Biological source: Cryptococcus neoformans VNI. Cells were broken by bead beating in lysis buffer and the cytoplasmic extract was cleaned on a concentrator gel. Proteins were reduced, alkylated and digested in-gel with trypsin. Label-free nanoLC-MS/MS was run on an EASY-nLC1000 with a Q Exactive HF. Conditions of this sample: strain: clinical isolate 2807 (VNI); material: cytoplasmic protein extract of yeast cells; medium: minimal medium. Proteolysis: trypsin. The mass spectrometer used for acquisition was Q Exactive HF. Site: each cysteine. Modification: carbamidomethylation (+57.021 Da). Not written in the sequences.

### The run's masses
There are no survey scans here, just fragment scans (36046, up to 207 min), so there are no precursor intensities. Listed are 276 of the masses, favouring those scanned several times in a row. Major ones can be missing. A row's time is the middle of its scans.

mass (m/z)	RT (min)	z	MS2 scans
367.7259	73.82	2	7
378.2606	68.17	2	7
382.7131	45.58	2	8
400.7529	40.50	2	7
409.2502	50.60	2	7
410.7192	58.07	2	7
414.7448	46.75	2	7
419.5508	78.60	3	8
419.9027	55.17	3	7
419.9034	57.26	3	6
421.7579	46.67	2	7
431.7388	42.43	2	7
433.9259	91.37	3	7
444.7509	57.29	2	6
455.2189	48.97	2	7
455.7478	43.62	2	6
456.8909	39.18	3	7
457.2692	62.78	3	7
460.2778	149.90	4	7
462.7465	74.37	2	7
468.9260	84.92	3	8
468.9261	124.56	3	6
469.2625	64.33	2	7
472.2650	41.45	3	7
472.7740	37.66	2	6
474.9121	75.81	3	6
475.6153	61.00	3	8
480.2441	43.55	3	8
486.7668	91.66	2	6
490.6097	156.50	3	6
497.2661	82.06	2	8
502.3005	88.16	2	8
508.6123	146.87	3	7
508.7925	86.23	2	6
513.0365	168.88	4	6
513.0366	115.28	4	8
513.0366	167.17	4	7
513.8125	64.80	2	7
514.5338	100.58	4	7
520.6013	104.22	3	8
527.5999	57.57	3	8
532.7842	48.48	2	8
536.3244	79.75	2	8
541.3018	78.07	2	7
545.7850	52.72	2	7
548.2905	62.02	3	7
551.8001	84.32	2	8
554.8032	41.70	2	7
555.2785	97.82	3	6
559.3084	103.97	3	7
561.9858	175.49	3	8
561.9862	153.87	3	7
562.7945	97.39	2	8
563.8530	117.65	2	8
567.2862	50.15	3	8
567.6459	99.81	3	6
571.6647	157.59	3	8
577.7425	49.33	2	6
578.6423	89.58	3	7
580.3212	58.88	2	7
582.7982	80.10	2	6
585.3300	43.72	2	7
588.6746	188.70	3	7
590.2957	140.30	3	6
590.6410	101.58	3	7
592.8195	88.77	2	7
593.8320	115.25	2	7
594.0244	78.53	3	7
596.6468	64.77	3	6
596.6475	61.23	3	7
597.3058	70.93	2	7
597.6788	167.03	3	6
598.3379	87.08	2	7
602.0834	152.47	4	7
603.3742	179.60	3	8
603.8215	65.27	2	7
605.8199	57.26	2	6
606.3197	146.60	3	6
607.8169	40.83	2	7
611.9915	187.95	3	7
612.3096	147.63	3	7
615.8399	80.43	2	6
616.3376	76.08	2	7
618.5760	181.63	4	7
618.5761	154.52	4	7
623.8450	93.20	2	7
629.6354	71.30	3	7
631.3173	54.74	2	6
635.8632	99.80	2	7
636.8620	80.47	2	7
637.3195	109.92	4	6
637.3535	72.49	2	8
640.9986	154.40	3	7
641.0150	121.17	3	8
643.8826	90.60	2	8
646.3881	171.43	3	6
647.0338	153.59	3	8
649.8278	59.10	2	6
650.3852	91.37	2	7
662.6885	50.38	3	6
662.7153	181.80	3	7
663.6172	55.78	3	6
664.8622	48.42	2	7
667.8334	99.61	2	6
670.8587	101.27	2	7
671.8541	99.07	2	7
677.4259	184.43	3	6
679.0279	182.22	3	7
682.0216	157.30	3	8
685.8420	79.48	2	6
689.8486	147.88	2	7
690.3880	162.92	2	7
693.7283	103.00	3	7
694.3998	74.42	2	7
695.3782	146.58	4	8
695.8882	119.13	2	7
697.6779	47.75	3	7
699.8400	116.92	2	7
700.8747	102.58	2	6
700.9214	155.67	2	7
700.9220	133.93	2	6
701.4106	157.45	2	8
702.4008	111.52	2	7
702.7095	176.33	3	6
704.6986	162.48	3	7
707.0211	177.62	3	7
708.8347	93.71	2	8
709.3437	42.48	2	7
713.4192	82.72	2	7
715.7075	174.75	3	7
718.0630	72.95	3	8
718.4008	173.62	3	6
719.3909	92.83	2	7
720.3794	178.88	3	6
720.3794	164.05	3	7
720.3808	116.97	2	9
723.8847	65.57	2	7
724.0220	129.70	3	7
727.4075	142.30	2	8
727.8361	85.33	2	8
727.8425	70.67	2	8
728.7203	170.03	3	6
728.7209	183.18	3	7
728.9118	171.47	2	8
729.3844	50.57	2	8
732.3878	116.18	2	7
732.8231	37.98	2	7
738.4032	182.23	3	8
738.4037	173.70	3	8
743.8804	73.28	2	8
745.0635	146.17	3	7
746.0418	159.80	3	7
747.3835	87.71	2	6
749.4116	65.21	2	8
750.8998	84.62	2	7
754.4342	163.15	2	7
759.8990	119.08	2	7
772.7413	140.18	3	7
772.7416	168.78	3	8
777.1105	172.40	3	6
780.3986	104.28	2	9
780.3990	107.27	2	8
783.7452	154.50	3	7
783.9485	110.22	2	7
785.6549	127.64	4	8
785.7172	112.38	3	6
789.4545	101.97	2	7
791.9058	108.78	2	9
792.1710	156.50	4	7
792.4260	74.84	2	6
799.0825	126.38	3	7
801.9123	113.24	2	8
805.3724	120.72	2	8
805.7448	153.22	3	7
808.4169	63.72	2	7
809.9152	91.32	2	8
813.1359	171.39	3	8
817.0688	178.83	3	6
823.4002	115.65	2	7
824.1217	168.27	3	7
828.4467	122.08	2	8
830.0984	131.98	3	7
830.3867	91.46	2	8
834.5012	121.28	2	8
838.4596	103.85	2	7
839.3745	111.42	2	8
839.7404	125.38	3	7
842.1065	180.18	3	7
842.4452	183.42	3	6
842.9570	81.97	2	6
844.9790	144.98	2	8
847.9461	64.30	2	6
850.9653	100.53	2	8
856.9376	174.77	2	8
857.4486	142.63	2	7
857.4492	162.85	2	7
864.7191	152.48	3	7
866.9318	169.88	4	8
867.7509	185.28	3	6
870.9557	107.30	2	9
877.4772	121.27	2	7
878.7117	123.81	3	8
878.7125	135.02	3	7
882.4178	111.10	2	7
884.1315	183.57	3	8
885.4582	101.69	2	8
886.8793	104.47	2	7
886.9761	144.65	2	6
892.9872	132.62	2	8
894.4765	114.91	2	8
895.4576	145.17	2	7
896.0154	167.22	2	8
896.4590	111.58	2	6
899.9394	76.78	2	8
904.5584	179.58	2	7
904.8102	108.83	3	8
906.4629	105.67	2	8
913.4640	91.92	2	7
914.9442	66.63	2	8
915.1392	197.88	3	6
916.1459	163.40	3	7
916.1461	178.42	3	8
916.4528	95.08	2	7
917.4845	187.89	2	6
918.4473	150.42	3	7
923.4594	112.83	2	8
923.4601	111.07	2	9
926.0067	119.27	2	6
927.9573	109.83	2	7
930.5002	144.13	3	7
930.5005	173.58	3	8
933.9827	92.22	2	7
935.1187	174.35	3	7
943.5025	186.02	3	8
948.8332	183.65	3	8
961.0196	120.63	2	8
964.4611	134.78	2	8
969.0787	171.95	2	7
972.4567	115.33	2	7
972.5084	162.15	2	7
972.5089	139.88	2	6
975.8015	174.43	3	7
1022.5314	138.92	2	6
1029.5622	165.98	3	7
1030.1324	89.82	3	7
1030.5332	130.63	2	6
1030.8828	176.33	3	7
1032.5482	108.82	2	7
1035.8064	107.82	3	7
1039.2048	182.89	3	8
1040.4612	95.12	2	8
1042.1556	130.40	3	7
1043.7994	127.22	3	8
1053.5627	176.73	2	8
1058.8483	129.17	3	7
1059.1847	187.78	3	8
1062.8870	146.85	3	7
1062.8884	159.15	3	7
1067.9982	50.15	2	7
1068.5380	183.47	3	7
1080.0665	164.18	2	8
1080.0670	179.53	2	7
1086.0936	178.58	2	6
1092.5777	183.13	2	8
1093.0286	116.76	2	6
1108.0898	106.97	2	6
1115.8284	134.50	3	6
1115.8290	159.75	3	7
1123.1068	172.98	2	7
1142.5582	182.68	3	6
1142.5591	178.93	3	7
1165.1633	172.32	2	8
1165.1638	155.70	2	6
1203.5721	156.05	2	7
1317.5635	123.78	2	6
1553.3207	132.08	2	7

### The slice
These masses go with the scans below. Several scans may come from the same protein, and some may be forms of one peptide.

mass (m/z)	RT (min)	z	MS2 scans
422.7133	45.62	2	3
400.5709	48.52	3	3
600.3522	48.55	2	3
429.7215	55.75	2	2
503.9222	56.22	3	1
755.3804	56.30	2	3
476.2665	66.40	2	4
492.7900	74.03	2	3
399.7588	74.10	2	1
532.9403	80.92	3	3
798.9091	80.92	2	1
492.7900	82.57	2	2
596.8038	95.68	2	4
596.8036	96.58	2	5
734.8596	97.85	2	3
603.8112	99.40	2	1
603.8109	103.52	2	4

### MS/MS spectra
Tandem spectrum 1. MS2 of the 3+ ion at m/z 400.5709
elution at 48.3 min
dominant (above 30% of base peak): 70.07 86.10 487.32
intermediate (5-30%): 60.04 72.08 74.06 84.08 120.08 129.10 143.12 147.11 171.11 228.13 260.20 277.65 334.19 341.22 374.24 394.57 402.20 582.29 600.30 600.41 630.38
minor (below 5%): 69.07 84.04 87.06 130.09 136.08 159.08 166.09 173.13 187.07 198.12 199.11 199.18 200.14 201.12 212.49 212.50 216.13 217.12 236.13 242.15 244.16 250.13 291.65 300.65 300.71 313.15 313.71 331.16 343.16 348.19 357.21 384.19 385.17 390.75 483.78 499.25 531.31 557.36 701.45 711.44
Matched peaks:
147.11,y1 +K
74.06,y1^2+
260.20,y2 +L
374.24,y3 +N
487.32,y4 +I
244.16,y4^2+
600.41,y5 +I
300.71,y5^2+
701.45,y6 +T
216.13,b2 +SK
331.16,b3 +D
166.09,b3^2+
402.20,b4 +A
499.25,b5 +P
250.13,b5^2+
600.30,b6 +T
300.65,b6^2+
129.10,y1-H2O
130.09,y1-NH3
357.21,y3-NH3
390.75,y7-H2O^2+
483.78,y9-H2O^2+
198.12,b2-H2O
199.11,b2-NH3
313.15,b3-H2O
384.19,b4-H2O
385.17,b4-NH3
582.29,b6-H2O
291.65,b6-H2O^2+
348.19,b7-H2O^2+
60.04,a1
394.57,precursor-H2O^3+
159.08,DA-CO internal
187.07,DA internal
200.14,IN-CO internal
228.13,IN internal
341.22,IIN internal
70.07,Imm-P
84.08,Imm-K-NH3
86.10,Imm-L/I
87.06,Imm-N
Possible peptides:
1. SKDAPTIINLK (confidence 0.99)
Protein: Transketolase (CNAG_07445, J9VL23)

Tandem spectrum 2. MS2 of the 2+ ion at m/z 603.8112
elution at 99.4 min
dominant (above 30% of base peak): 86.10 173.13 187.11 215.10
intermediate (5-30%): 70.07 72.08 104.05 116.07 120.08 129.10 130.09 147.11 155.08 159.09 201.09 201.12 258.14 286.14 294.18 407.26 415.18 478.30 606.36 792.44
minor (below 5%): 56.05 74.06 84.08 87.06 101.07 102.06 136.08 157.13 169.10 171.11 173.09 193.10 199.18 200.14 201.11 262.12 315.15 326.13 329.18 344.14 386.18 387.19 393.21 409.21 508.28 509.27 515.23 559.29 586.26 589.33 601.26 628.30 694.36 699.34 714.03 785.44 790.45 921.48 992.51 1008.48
Matched peaks:
147.11,y1 +K
294.18,y2 +F
407.26,y3 +L
478.30,y4 +A
606.36,y5 +Q
792.44,y6 +W
921.48,y7 +E
992.51,y8 +A
215.10,b2 +AE(+14.02)
286.14,b3 +A
415.18,b4 +E
601.26,b5 +W
129.10,y1-H2O
130.09,y1-NH3
589.33,y5-NH3
559.29,y9-H2O^2+
187.11,a2
258.14,a3
387.19,a4
173.09,AE-CO internal
201.09,AE internal
315.15,WQ internal
326.13,E(+14.02)AE-H2O internal
344.14,E(+14.02)AE internal
386.18,WQA internal
515.23,AEWQ internal
84.08,Imm-K-NH3
86.10,Imm-L/I
101.07,Imm-Q
102.06,Imm-E
120.08,Imm-F
159.09,Imm-W
Possible peptides:
1. AE(+14.02)AEWQALFK (confidence 0.90)
Protein: Transketolase (CNAG_07445, J9VL23)

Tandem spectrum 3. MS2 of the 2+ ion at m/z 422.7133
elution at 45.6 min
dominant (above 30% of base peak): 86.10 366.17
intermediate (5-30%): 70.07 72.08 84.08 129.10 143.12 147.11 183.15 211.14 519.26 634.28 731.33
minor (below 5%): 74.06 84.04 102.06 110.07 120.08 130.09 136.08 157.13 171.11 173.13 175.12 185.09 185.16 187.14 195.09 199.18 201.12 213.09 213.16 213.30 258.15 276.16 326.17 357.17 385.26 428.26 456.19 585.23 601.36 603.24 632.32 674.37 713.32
Matched peaks:
147.11,y1 +K
276.16,y2 +E
519.26,y4 +GW
634.28,y5 +D
731.33,y6 +P
366.17,y6^2+
211.14,b2 +LP
326.17,b3 +D
129.10,y1-H2O
130.09,y1-NH3
258.15,y2-H2O
713.32,y6-H2O
357.17,y6-H2O^2+
183.15,a2
185.09,PD-CO internal
213.09,PD internal
456.19,PDGW internal
585.23,PDGWE internal
70.07,Imm-P
84.04,Imm-E-H2O
84.08,Imm-K-NH3
86.10,Imm-L/I
102.06,Imm-E
Possible peptides:
1. LPDGWEK (confidence 0.99)
Protein: Transketolase (CNAG_07445, J9VL23)

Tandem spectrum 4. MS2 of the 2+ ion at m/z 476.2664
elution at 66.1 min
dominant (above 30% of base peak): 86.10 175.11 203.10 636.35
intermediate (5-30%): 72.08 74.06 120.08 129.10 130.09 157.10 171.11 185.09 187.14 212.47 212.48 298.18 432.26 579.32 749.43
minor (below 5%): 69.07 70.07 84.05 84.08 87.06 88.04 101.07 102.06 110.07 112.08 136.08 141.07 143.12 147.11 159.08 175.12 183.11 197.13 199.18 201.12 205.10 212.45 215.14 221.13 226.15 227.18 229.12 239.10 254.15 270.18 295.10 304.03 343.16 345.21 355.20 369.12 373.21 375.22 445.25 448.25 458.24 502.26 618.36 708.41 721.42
Matched peaks:
175.12,y1 +R
432.26,y4 +GSL
579.32,y5 +F
636.35,y6 +G
749.43,y7 +I
375.22,y7^2+
203.10,b2 +TT
373.21,b4 +IG
185.09,b2-H2O
298.18,b3-H2O
355.20,b4-H2O
502.26,b5-H2O
74.06,a1
175.11,a2
345.21,a4
143.12,IG-CO internal
171.11,IG internal
183.11,SL-H2O internal
187.14,TI-CO internal
197.13,TI-H2O internal
201.12,SL internal
205.10,GF internal
215.14,TI internal
86.10,Imm-L/I
120.08,Imm-F
Possible peptides:
1. TTIGFGSLR (confidence 0.99)
Protein: Transketolase (CNAG_07445, J9VL23)

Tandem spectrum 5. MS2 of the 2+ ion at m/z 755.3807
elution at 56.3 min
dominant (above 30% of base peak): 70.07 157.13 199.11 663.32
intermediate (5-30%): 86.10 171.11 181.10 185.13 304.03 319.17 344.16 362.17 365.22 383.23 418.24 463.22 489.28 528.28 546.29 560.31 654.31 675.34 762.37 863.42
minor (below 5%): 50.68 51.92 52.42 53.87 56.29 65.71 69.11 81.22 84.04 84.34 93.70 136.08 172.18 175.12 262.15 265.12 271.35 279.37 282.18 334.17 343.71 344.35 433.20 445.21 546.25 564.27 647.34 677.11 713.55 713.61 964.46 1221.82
Matched peaks:
175.12,y1 +R
262.15,y2 +S
319.17,y3 +G
418.24,y4 +V
489.28,y5 +A
560.31,y6 +A
675.34,y7 +D
762.37,y8 +S
863.42,y9 +T
964.46,y10 +T
564.27,y11^2+ +Y
663.32,y13^2+ +PT
185.13,b2 +AL
282.18,b3 +P
383.23,b4 +T
546.29,b5 +Y
647.34,b6 +T
654.31,y13-H2O^2+
365.22,b4-H2O
528.28,b5-H2O
157.13,a2
171.11,AV internal
181.10,PT-H2O internal
199.11,PT internal
265.12,TY internal
344.16,PTY-H2O internal
362.17,PTY internal
463.22,PTYT internal
70.07,Imm-P
86.10,Imm-L/I
136.08,Imm-Y
Possible peptides:
1. ALPTYTTSDAAVGSR (confidence 0.99)
Protein: Transketolase (CNAG_07445, J9VL23)

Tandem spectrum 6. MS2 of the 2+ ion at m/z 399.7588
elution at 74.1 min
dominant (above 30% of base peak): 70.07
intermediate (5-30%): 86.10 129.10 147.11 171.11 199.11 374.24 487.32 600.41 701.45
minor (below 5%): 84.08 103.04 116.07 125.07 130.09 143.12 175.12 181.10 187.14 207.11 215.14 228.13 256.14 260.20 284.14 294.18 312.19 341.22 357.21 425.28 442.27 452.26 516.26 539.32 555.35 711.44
Against scan 1, this peptide measures about 401.19 Da lighter. The peaks in common include that scan's y1, y2, y3, y4, y5 and y6. Moved by the same mass: that scan's b6 to 199.11 (b2 here).
Matched peaks:
147.11,y1 +K
260.20,y2 +L
374.24,y3 +N
487.32,y4 +I
600.41,y5 +I
701.45,y6 +T
199.11,b2 +PT
312.19,b3 +I
425.28,b4 +I
539.32,b5 +N
129.10,y1-H2O
130.09,y1-NH3
357.21,y3-NH3
181.10,b2-H2O
294.18,b3-H2O
171.11,a2
187.14,TI-CO internal
215.14,TI internal
228.13,IN internal
341.22,IIN internal
442.27,TIIN internal
70.07,Imm-P
84.08,Imm-K-NH3
86.10,Imm-L/I
Possible peptides:
1. PTIINLK (confidence 0.99)
Protein: Transketolase (CNAG_07445, J9VL23)

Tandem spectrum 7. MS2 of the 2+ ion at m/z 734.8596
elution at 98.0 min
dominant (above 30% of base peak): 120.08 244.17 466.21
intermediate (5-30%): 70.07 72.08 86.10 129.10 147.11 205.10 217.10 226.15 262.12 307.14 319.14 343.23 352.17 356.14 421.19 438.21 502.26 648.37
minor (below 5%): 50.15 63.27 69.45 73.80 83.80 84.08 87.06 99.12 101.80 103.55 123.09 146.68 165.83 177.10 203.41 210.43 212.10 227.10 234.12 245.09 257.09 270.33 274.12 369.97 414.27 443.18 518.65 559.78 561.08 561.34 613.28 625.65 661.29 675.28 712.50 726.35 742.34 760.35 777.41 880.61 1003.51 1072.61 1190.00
Matched peaks:
147.11,y1 +K
244.17,y2 +P
343.23,y3 +V
414.27,y4 +A
561.34,y5 +F
648.37,y6 +S
777.41,y7 +E
1003.51,y9 +PE
502.26,y9^2+
205.10,b2 +FG
352.17,b3 +F
466.21,b4 +N
129.10,y1-H2O
226.15,y2-H2O
675.28,b6-NH3
177.10,a2
438.21,a4
726.35,precursor-NH3^2+
212.10,NP internal
227.10,PE internal
234.12,FN-CO internal
262.12,FN internal
319.14,GFN internal
356.14,PEE internal
443.18,PEES internal
661.29,PEESFA internal
70.07,Imm-P
72.08,Imm-V
84.08,Imm-K-NH3
87.06,Imm-N
120.08,Imm-F
Possible peptides:
1. FGFNPEESFAVPK (confidence 0.99)
Protein: Transketolase (CNAG_07445, J9VL23)

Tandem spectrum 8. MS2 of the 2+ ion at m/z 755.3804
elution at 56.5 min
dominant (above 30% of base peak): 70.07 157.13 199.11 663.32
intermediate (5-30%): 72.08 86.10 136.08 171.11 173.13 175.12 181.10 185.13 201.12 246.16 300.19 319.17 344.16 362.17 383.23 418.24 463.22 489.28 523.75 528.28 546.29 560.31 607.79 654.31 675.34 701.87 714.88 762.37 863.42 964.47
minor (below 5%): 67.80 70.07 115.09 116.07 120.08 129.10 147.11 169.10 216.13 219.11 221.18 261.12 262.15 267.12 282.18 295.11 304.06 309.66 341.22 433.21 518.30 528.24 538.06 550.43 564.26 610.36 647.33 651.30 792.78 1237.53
Same precursor as scan 5 and at about the same time. Shared peaks include that scan's y5, y6, y7, y8, y9, y10, y11^2+ and y13^2+.
Matched peaks:
175.12,y1 +R
262.15,y2 +S
319.17,y3 +G
418.24,y4 +V
489.28,y5 +A
560.31,y6 +A
675.34,y7 +D
762.37,y8 +S
863.42,y9 +T
964.47,y10 +T
564.26,y11^2+ +Y
663.32,y13^2+ +PT
185.13,b2 +AL
282.18,b3 +P
383.23,b4 +T
546.29,b5 +Y
647.33,b6 +T
654.31,y13-H2O^2+
528.28,b5-H2O
157.13,a2
518.30,a5
171.11,AV internal
181.10,PT-H2O internal
199.11,PT internal
344.16,PTY-H2O internal
362.17,PTY internal
463.22,PTYT internal
651.30,PTYTTS internal
70.07,Imm-P
72.08,Imm-V
86.10,Imm-L/I
136.08,Imm-Y
Possible peptides:
1. ALPTYTTSDAAVGSR (confidence 0.99)
Protein: Transketolase (CNAG_07445, J9VL23)

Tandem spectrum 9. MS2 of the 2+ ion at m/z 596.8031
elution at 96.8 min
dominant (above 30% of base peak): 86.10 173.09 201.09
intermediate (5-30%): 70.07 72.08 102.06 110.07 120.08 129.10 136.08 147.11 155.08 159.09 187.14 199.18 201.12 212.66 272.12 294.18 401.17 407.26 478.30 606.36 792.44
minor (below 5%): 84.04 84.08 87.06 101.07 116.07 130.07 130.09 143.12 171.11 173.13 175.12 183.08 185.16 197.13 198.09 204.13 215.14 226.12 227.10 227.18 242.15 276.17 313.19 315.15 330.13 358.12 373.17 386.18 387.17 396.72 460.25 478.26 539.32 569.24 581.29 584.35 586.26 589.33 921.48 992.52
Compared with scan 2, this peptide measures about 14.02 Da lighter. Recurring here: scan 2's y1, y2, y3, y4, y5, y6, y7 and y8. Shifted by that mass: that scan's b2 to 201.09, b3 to 272.12, b4 to 401.17.
Matched peaks:
147.11,y1 +K
294.18,y2 +F
407.26,y3 +L
478.30,y4 +A
606.36,y5 +Q
792.44,y6 +W
396.72,y6^2+
921.48,y7 +E
992.52,y8 +A
201.09,b2 +AE
272.12,b3 +A
401.17,b4 +E
129.10,y1-H2O
130.09,y1-NH3
276.17,y2-H2O
589.33,y5-NH3
183.08,b2-H2O
569.24,b5-H2O
173.09,a2
373.17,a4
313.19,QAL internal
315.15,WQ internal
330.13,EAE internal
386.18,WQA internal
387.17,AEW internal
460.25,QALF internal
84.04,Imm-E-H2O
84.08,Imm-K-NH3
86.10,Imm-L/I
101.07,Imm-Q
102.06,Imm-E
120.08,Imm-F
159.09,Imm-W
Possible peptides:
1. AEAEWQALFK (confidence 0.99)
Protein: Transketolase (CNAG_07445, J9VL23)

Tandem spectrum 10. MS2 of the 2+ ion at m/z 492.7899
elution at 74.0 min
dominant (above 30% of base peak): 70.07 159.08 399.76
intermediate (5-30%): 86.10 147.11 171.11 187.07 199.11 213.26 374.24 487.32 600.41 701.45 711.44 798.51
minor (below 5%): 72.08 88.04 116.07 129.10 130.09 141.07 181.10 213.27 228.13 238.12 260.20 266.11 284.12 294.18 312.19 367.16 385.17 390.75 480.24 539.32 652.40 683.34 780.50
Against scan 6, the neutral mass is about 186.06 Da heavier. The peaks in common include scan 6's y1, y2, y3, y4, y5 and y6. Shifted by that mass: scan 6's b2 to 385.17 (b4 here).
Matched peaks:
147.11,y1 +K
260.20,y2 +L
374.24,y3 +N
487.32,y4 +I
600.41,y5 +I
701.45,y6 +T
798.51,y7 +P
399.76,y7^2+
187.07,b2 +DA
284.12,b3 +P
385.17,b4 +T
129.10,y1-H2O
130.09,y1-NH3
780.50,y7-H2O
390.75,y7-H2O^2+
266.11,b3-H2O
367.16,b4-H2O
480.24,b5-H2O
88.04,a1
159.08,a2
171.11,PT-CO internal
181.10,PT-H2O internal
199.11,PT internal
228.13,IN internal
294.18,PTI-H2O internal
312.19,PTI internal
539.32,PTIIN internal
652.40,PTIINL internal
70.07,Imm-P
86.10,Imm-L/I
Possible peptides:
1. DAPTIINLK (confidence 0.99)
Protein: Transketolase (CNAG_07445, J9VL23)

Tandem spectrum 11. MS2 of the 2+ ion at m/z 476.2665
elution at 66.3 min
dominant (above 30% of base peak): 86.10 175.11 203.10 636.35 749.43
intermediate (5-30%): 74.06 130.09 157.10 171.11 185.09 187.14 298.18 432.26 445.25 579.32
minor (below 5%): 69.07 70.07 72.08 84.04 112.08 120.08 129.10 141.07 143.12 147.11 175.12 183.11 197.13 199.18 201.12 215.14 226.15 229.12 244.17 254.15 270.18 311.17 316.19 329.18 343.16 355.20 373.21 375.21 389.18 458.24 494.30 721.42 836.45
The same precursor as scan 4 and at about the same time. Shared peaks include scan 4's b2, b4, y1, y4, y5, y6, y7 and y7^2+.
Matched peaks:
175.12,y1 +R
432.26,y4 +GSL
579.32,y5 +F
636.35,y6 +G
749.43,y7 +I
375.21,y7^2+
203.10,b2 +TT
316.19,b3 +I
373.21,b4 +G
185.09,b2-H2O
298.18,b3-H2O
355.20,b4-H2O
74.06,a1
175.11,a2
143.12,IG-CO internal
171.11,IG internal
183.11,SL-H2O internal
187.14,TI-CO internal
197.13,TI-H2O internal
201.12,SL internal
215.14,TI internal
86.10,Imm-L/I
120.08,Imm-F
Possible peptides:
1. TTIGFGSLR (confidence 0.99)
Protein: Transketolase (CNAG_07445, J9VL23)

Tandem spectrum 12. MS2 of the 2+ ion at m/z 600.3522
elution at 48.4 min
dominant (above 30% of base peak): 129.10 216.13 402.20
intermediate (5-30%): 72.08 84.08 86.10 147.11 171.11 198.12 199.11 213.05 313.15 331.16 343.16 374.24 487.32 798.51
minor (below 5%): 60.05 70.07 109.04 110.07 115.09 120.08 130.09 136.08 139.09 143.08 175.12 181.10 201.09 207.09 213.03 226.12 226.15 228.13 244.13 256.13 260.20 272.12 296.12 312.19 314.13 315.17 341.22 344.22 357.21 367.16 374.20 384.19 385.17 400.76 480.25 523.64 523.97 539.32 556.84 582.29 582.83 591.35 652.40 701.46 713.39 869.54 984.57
Same neutral mass as scan 1, at another charge and at about the same time. The peaks in common include that scan's b2, b3, b4, y1, y2, y3, y4 and y6.
Matched peaks:
147.11,y1 +K
260.20,y2 +L
374.24,y3 +N
487.32,y4 +I
701.46,y6 +TI
798.51,y7 +P
869.54,y8 +A
984.57,y9 +D
556.84,y10^2+ +K
216.13,b2 +SK
331.16,b3 +D
402.20,b4 +A
713.39,b7 +PTI
129.10,y1-H2O
130.09,y1-NH3
357.21,y3-NH3
198.12,b2-H2O
199.11,b2-NH3
313.15,b3-H2O
314.13,b3-NH3
384.19,b4-H2O
385.17,b4-NH3
582.29,b6-H2O
60.05,a1
374.20,a4
591.35,precursor-H2O^2+
228.13,IN internal
244.13,KD internal
312.19,PTI internal
315.17,KDA internal
341.22,IIN internal
539.32,PTIIN internal
652.40,PTIINL internal
70.07,Imm-P
84.08,Imm-K-NH3
86.10,Imm-L/I
Possible peptides:
1. SKDAPTIINLK (confidence 0.99)
Protein: Transketolase (CNAG_07445, J9VL23)

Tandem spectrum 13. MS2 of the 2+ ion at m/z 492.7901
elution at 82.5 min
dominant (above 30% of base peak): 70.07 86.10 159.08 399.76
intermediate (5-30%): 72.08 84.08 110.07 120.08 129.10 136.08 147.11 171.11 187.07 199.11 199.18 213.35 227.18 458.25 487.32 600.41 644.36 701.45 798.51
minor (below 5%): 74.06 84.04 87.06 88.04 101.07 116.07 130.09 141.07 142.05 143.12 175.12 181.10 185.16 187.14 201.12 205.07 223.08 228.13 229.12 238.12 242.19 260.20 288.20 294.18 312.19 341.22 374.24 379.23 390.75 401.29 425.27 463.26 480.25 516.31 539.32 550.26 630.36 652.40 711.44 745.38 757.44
The same precursor as scan 10, but 8 min later. Recurring here: scan 10's y1, y2, y3, y4, y5, y6, y7 and y7^2+.
Matched peaks:
147.11,y1 +K
260.20,y2 +L
374.24,y3 +N
487.32,y4 +I
600.41,y5 +I
701.45,y6 +T
798.51,y7 +P
399.76,y7^2+
187.07,b2 +DA
129.10,y1-H2O
130.09,y1-NH3
242.19,y2-H2O
390.75,y7-H2O^2+
480.25,b5-H2O
88.04,a1
159.08,a2
171.11,PT-CO internal
181.10,PT-H2O internal
199.11,PT internal
199.18,II-CO internal
227.18,II internal
228.13,IN internal
294.18,PTI-H2O internal
312.19,PTI internal
341.22,IIN internal
425.27,PTII internal
539.32,PTIIN internal
652.40,PTIINL internal
70.07,Imm-P
74.06,Imm-T
84.08,Imm-K-NH3
86.10,Imm-L/I
87.06,Imm-N
Possible peptides:
1. DAPTIINLK (confidence 0.99)
Protein: Transketolase (CNAG_07445, J9VL23)

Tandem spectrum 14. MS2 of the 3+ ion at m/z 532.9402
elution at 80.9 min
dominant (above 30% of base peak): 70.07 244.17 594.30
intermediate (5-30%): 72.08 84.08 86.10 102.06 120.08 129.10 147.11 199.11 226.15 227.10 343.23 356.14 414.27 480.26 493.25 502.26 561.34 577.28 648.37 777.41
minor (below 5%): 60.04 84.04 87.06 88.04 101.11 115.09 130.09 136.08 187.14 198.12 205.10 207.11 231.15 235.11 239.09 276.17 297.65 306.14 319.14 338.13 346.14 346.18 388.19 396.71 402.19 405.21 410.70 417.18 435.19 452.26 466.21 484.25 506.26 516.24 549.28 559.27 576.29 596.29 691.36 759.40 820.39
Relative to scan 7, this peptide measures about 128.09 Da heavier. The peaks in common include scan 7's y1, y2, y3, y4, y5, y6, y7 and y9^2+. Moved by the same mass: that scan's b3 to 480.26 (b4 here), b4 to 594.30 (b5 here).
Matched peaks:
147.11,y1 +K
244.17,y2 +P
343.23,y3 +V
414.27,y4 +A
561.34,y5 +F
648.37,y6 +S
777.41,y7 +E
502.26,y9^2+ +PE
276.17,b2 +KF
480.26,b4 +GF
594.30,b5 +N
297.65,b5^2+
691.36,b6 +P
346.18,b6^2+
820.39,b7 +E
410.70,b7^2+
129.10,y1-H2O
130.09,y1-NH3
226.15,y2-H2O
759.40,y7-H2O
493.25,y9-H2O^2+
576.29,b5-H2O
577.28,b5-NH3
402.19,b7-NH3^2+
101.11,a1
452.26,a4
199.11,PE-CO internal
205.10,FG internal
207.11,SF-CO internal
227.10,PE internal
235.11,SF internal
306.14,SFA internal
319.14,GFN internal
338.13,PEE-H2O internal
356.14,PEE internal
405.21,SFAV internal
435.19,ESFA internal
466.21,FGFN internal
60.04,Imm-S
70.07,Imm-P
72.08,Imm-V
84.04,Imm-E-H2O
84.08,Imm-K-NH3
87.06,Imm-N
102.06,Imm-E
120.08,Imm-F
Possible peptides:
1. KFGFNPEESFAVPK (confidence 0.99)
Protein: Transketolase (CNAG_07445, J9VL23)

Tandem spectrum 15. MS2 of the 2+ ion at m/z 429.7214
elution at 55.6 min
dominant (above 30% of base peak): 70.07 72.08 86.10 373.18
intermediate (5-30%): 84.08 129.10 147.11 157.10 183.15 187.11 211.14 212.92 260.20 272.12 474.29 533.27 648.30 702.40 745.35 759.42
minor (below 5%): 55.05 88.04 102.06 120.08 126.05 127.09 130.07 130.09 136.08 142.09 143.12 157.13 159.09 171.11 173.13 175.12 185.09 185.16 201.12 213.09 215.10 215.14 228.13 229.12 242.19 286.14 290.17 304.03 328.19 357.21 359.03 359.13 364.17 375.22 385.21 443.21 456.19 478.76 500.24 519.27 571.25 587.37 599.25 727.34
Against scan 3, the neutral mass is about 14.02 Da heavier. Recurring here: that scan's b2 and y1. Moved by the same mass, divided by the ion's charge: that scan's y2 to 290.17, y4 to 533.27, y5 to 648.30, y6 to 745.35, y6^2+ to 373.18.
Matched peaks:
147.11,y1 +K
290.17,y2 +E(+14.02)
533.27,y4 +GW
648.30,y5 +D
745.35,y6 +P
373.18,y6^2+
211.14,b2 +LP
129.10,y1-H2O
130.09,y1-NH3
727.34,y6-H2O
364.17,y6-H2O^2+
183.15,a2
185.09,PD-CO internal
213.09,PD internal
359.13,DGW internal
456.19,PDGW internal
599.25,PDGWE(+14.02) internal
70.07,Imm-P
84.08,Imm-K-NH3
86.10,Imm-L/I
88.04,Imm-D
159.09,Imm-W
Possible peptides:
1. LPDGWE(+14.02)K (confidence 0.90)
Protein: Transketolase (CNAG_07445, J9VL23)

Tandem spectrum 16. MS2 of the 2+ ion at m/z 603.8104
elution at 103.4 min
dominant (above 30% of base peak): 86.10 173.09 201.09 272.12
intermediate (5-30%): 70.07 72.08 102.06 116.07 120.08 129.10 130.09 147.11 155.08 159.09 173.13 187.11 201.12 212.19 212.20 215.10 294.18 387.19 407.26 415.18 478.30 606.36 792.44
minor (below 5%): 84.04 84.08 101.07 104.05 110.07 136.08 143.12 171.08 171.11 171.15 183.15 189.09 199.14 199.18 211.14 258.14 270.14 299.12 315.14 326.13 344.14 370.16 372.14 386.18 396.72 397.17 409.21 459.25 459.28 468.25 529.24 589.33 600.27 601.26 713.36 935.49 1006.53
The same precursor as scan 2, but 4 min later. A modification may sit on another residue here, which would move the fragments between the two sites. Recurring here: scan 2's b4, b5, y1, y2, y3, y4, y5 and y6.
Matched peaks:
147.11,y1 +K
294.18,y2 +F
407.26,y3 +L
478.30,y4 +A
606.36,y5 +Q
792.44,y6 +W
396.72,y6^2+
935.49,y7 +E(+14.02)
468.25,y7^2+
1006.53,y8 +A
201.09,b2 +AE
272.12,b3 +A
415.18,b4 +E(+14.02)
601.26,b5 +W
129.10,y1-H2O
130.09,y1-NH3
589.33,y5-NH3
459.25,y7-H2O^2+
397.17,b4-H2O
173.09,a2
387.19,a4
187.11,AE(+14.02)-CO internal
215.10,AE(+14.02) internal
315.14,WQ internal
326.13,EAE(+14.02)-H2O internal
344.14,EAE(+14.02) internal
386.18,WQA internal
529.24,AE(+14.02)WQ internal
84.04,Imm-E-H2O
84.08,Imm-K-NH3
86.10,Imm-L/I
101.07,Imm-Q
102.06,Imm-E
120.08,Imm-F
159.09,Imm-W
Possible peptides:
1. AEAE(+14.02)WQALFK (confidence 0.90)
Protein: Transketolase (CNAG_07445, J9VL23)

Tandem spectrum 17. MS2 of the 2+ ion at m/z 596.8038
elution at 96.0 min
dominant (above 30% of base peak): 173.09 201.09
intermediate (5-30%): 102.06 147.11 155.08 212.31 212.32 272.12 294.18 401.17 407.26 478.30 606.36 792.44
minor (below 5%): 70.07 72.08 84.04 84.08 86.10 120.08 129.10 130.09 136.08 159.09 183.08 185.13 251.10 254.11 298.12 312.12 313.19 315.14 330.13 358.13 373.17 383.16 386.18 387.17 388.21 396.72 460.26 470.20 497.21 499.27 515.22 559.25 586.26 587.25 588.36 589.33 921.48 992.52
The same precursor as scan 9. Shared peaks include scan 9's y2, y3, y4, y5, y6, y6^2+, y7 and y8.
Matched peaks:
147.11,y1 +K
294.18,y2 +F
407.26,y3 +L
478.30,y4 +A
606.36,y5 +Q
792.44,y6 +W
396.72,y6^2+
921.48,y7 +E
992.52,y8 +A
201.09,b2 +AE
272.12,b3 +A
401.17,b4 +E
129.10,y1-H2O
130.09,y1-NH3
589.33,y5-NH3
388.21,y6-NH3^2+
183.08,b2-H2O
254.11,b3-H2O
383.16,b4-H2O
173.09,a2
373.17,a4
185.13,AL internal
312.12,EAE-H2O internal
313.19,QAL internal
315.14,WQ internal
330.13,EAE internal
386.18,WQA internal
387.17,AEW internal
460.26,QALF internal
499.27,WQAL internal
515.22,AEWQ internal
84.04,Imm-E-H2O
84.08,Imm-K-NH3
86.10,Imm-L/I
102.06,Imm-E
120.08,Imm-F
159.09,Imm-W
Possible peptides:
1. AEAEWQALFK (confidence 0.99)
Protein: Transketolase (CNAG_07445, J9VL23)

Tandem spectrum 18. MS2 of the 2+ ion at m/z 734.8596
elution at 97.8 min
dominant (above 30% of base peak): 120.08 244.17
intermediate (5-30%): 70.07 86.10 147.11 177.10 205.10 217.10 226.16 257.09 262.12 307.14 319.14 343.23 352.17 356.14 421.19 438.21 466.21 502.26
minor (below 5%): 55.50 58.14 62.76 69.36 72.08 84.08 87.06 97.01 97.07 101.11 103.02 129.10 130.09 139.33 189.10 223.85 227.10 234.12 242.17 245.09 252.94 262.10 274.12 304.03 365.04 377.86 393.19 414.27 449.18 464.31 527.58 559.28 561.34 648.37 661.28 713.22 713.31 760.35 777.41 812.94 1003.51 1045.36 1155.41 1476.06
The same precursor as scan 7 and at about the same time. Recurring here: scan 7's y2, y3, y4, y5, y6, y7, y9 and y9^2+.
Matched peaks:
147.11,y1 +K
244.17,y2 +P
343.23,y3 +V
414.27,y4 +A
561.34,y5 +F
648.37,y6 +S
777.41,y7 +E
1003.51,y9 +PE
502.26,y9^2+
559.28,y10^2+ +N
205.10,b2 +FG
352.17,b3 +F
466.21,b4 +N
129.10,y1-H2O
130.09,y1-NH3
226.16,y2-H2O
449.18,b4-NH3
177.10,a2
438.21,a4
227.10,PE internal
234.12,FN-CO internal
262.12,FN internal
319.14,GFN internal
356.14,PEE internal
661.28,PEESFA internal
70.07,Imm-P
72.08,Imm-V
84.08,Imm-K-NH3
87.06,Imm-N
101.11,Imm-K
120.08,Imm-F
Possible peptides:
1. FGFNPEESFAVPK (confidence 0.99)
Protein: Transketolase (CNAG_07445, J9VL23)

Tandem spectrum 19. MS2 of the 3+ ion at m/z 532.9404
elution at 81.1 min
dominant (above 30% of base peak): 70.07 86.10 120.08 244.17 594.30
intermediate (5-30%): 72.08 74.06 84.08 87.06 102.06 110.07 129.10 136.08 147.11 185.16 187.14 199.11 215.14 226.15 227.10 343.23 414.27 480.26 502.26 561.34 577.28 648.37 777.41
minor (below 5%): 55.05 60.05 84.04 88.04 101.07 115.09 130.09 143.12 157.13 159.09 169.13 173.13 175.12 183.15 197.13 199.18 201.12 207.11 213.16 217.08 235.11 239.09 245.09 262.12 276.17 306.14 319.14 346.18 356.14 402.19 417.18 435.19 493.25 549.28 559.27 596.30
Same precursor as scan 14 and at about the same time. Recurring here: that scan's y1, y2, y3, y4, y5, y6, y7 and y9^2+.
Matched peaks:
147.11,y1 +K
74.06,y1^2+
244.17,y2 +P
343.23,y3 +V
414.27,y4 +A
561.34,y5 +F
648.37,y6 +S
777.41,y7 +E
502.26,y9^2+ +PE
276.17,b2 +KF
480.26,b4 +GF
594.30,b5 +N
346.18,b6^2+ +P
129.10,y1-H2O
130.09,y1-NH3
226.15,y2-H2O
493.25,y9-H2O^2+
577.28,b5-NH3
402.19,b7-NH3^2+
169.13,VP-CO internal
197.13,VP internal
199.11,PE-CO internal
207.11,SF-CO internal
217.08,ES internal
227.10,PE internal
235.11,SF internal
262.12,FN internal
306.14,SFA internal
319.14,GFN internal
356.14,PEE internal
435.19,ESFA internal
60.05,Imm-S
70.07,Imm-P
72.08,Imm-V
84.04,Imm-E-H2O
84.08,Imm-K-NH3
87.06,Imm-N
102.06,Imm-E
120.08,Imm-F
Possible peptides:
1. KFGFNPEESFAVPK (confidence 0.99)
Protein: Transketolase (CNAG_07445, J9VL23)

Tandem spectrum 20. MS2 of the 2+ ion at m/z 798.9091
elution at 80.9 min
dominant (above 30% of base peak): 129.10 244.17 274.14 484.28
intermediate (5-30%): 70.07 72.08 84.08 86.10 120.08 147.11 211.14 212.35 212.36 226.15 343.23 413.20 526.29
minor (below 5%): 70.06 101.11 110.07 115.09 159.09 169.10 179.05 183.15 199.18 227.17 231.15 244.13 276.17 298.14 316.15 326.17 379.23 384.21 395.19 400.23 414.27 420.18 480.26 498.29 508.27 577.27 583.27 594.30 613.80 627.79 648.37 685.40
The same neutral mass as scan 19, in a different charge state and at about the same time. Shared peaks include scan 19's b2, b4, b5, y1, y2, y3, y4 and y6.
Matched peaks:
147.11,y1 +K
244.17,y2 +P
343.23,y3 +V
414.27,y4 +A
648.37,y6 +SF
276.17,b2 +KF
480.26,b4 +GF
594.30,b5 +N
627.79,b11^2+
129.10,y1-H2O
226.15,y2-H2O
577.27,b5-NH3
583.27,b10-H2O^2+
101.11,a1
70.07,Imm-P
72.08,Imm-V
84.08,Imm-K-NH3
120.08,Imm-F
Possible peptides:
1. KFGFNPEESFAVPK (confidence 0.99)
Protein: Transketolase (CNAG_07445, J9VL23)

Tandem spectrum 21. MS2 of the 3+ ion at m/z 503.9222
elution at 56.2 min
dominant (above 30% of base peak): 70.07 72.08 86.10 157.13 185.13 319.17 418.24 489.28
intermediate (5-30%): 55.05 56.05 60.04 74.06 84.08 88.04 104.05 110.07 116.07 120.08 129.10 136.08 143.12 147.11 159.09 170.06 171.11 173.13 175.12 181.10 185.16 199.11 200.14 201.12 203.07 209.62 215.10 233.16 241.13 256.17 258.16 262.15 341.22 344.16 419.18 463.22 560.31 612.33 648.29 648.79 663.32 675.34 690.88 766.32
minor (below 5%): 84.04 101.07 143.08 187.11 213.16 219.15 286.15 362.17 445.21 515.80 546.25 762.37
Same neutral mass as scan 8, in a different charge state and at about the same time. The peaks in common include that scan's y2, y3, y4, y5, y6, y7, y8 and y13^2+.
Matched peaks:
175.12,y1 +R
262.15,y2 +S
319.17,y3 +G
418.24,y4 +V
209.62,y4^2+
489.28,y5 +A
560.31,y6 +A
675.34,y7 +D
762.37,y8 +S
663.32,y13^2+
185.13,b2 +AL
157.13,a2
143.08,AA internal
143.12,AV-CO internal
171.11,AV internal
181.10,PT-H2O internal
199.11,PT internal
203.07,SD internal
344.16,PTY-H2O internal
362.17,PTY internal
463.22,PTYT internal
60.04,Imm-S
70.07,Imm-P
72.08,Imm-V
74.06,Imm-T
86.10,Imm-L/I
88.04,Imm-D
136.08,Imm-Y
Possible peptides:
1. ALPTYTTSDAAVGSR (confidence 0.99)
Protein: Transketolase (CNAG_07445, J9VL23)

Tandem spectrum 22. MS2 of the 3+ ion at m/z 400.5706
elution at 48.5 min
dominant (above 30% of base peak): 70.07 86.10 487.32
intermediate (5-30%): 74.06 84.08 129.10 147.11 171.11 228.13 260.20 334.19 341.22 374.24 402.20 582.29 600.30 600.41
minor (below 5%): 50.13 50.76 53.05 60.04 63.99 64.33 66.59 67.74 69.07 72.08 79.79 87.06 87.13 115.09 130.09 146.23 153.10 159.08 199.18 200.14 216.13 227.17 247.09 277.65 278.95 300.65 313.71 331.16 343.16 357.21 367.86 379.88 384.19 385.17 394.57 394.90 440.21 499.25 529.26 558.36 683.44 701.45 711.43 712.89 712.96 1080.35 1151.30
Same neutral mass as scan 12, in a different charge state and at about the same time. Recurring here: that scan's b2, b3, b4, y1, y2, y3, y4 and y6.
Matched peaks:
147.11,y1 +K
74.06,y1^2+
260.20,y2 +L
374.24,y3 +N
487.32,y4 +I
600.41,y5 +I
701.45,y6 +T
216.13,b2 +SK
331.16,b3 +D
402.20,b4 +A
499.25,b5 +P
600.30,b6 +T
300.65,b6^2+
129.10,y1-H2O
130.09,y1-NH3
357.21,y3-NH3
683.44,y6-H2O
384.19,b4-H2O
385.17,b4-NH3
582.29,b6-H2O
60.04,a1
394.57,precursor-H2O^3+
199.18,II-CO internal
200.14,IN-CO internal
227.17,II internal
228.13,IN internal
341.22,IIN internal
70.07,Imm-P
84.08,Imm-K-NH3
86.10,Imm-L/I
87.06,Imm-N
394.90,precursor-H2O^3+ M+1
Possible peptides:
1. SKDAPTIINLK (confidence 0.99)
Protein: Transketolase (CNAG_07445, J9VL23)

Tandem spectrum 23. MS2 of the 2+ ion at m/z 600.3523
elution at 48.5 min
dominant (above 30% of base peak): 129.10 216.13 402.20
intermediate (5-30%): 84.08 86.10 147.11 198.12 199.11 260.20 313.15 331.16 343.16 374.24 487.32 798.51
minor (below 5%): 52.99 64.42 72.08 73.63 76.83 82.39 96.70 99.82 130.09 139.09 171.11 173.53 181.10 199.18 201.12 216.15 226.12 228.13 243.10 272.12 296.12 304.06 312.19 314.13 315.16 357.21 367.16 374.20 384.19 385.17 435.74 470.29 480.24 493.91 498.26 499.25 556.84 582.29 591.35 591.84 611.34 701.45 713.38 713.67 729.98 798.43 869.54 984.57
The same neutral mass as scan 22, at another charge and at about the same time. Shared peaks include scan 22's b3, b4, b5, y1, y2, y3, y4 and y6.
Matched peaks:
147.11,y1 +K
260.20,y2 +L
374.24,y3 +N
487.32,y4 +I
701.45,y6 +TI
798.51,y7 +P
869.54,y8 +A
984.57,y9 +D
556.84,y10^2+ +K
216.13,b2 +SK
331.16,b3 +D
402.20,b4 +A
499.25,b5 +P
713.38,b7 +TI
129.10,y1-H2O
130.09,y1-NH3
357.21,y3-NH3
198.12,b2-H2O
199.11,b2-NH3
313.15,b3-H2O
314.13,b3-NH3
384.19,b4-H2O
385.17,b4-NH3
582.29,b6-H2O
374.20,a4
591.35,precursor-H2O^2+
591.84,precursor-NH3^2+
228.13,IN internal
312.19,PTI internal
315.16,KDA internal
84.08,Imm-K-NH3
86.10,Imm-L/I
Possible peptides:
1. SKDAPTIINLK (confidence 0.99)
Protein: Transketolase (CNAG_07445, J9VL23)

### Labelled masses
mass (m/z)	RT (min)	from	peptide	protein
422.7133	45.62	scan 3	LPDGWEK	Transketolase (J9VL23)
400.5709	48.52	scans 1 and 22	SKDAPTIINLK	Transketolase (J9VL23)
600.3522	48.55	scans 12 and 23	SKDAPTIINLK	Transketolase (J9VL23)
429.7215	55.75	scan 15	LPDGWE(+14.02)K	Transketolase (J9VL23)
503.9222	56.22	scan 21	ALPTYTTSDAAVGSR	Transketolase (J9VL23)
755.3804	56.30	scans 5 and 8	ALPTYTTSDAAVGSR	Transketolase (J9VL23)
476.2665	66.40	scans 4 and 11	TTIGFGSLR	Transketolase (J9VL23)
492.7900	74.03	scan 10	DAPTIINLK	Transketolase (J9VL23)
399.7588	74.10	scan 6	PTIINLK	Transketolase (J9VL23)
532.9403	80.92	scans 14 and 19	KFGFNPEESFAVPK	Transketolase (J9VL23)
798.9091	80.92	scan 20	KFGFNPEESFAVPK	Transketolase (J9VL23)
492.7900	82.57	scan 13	DAPTIINLK	Transketolase (J9VL23)
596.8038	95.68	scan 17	AEAEWQALFK	Transketolase (J9VL23)
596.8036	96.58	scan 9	AEAEWQALFK	Transketolase (J9VL23)
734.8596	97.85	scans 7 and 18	FGFNPEESFAVPK	Transketolase (J9VL23)
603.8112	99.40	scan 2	AE(+14.02)AEWQALFK	Transketolase (J9VL23)
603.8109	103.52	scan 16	AEAE(+14.02)WQALFK	Transketolase (J9VL23)

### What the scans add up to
- Scans 1, 2, 3, 4, 5, 6, 7, 8, 9, 10, 11, 12, 13, 14, 15, 16, 17, 18, 19, 20, 21, 22 and 23: 9 peptides of Transketolase (CNAG_07445, J9VL23). These scans cover residues 239-258, 280-293, 309-318 and 339-360 of its 687 residues.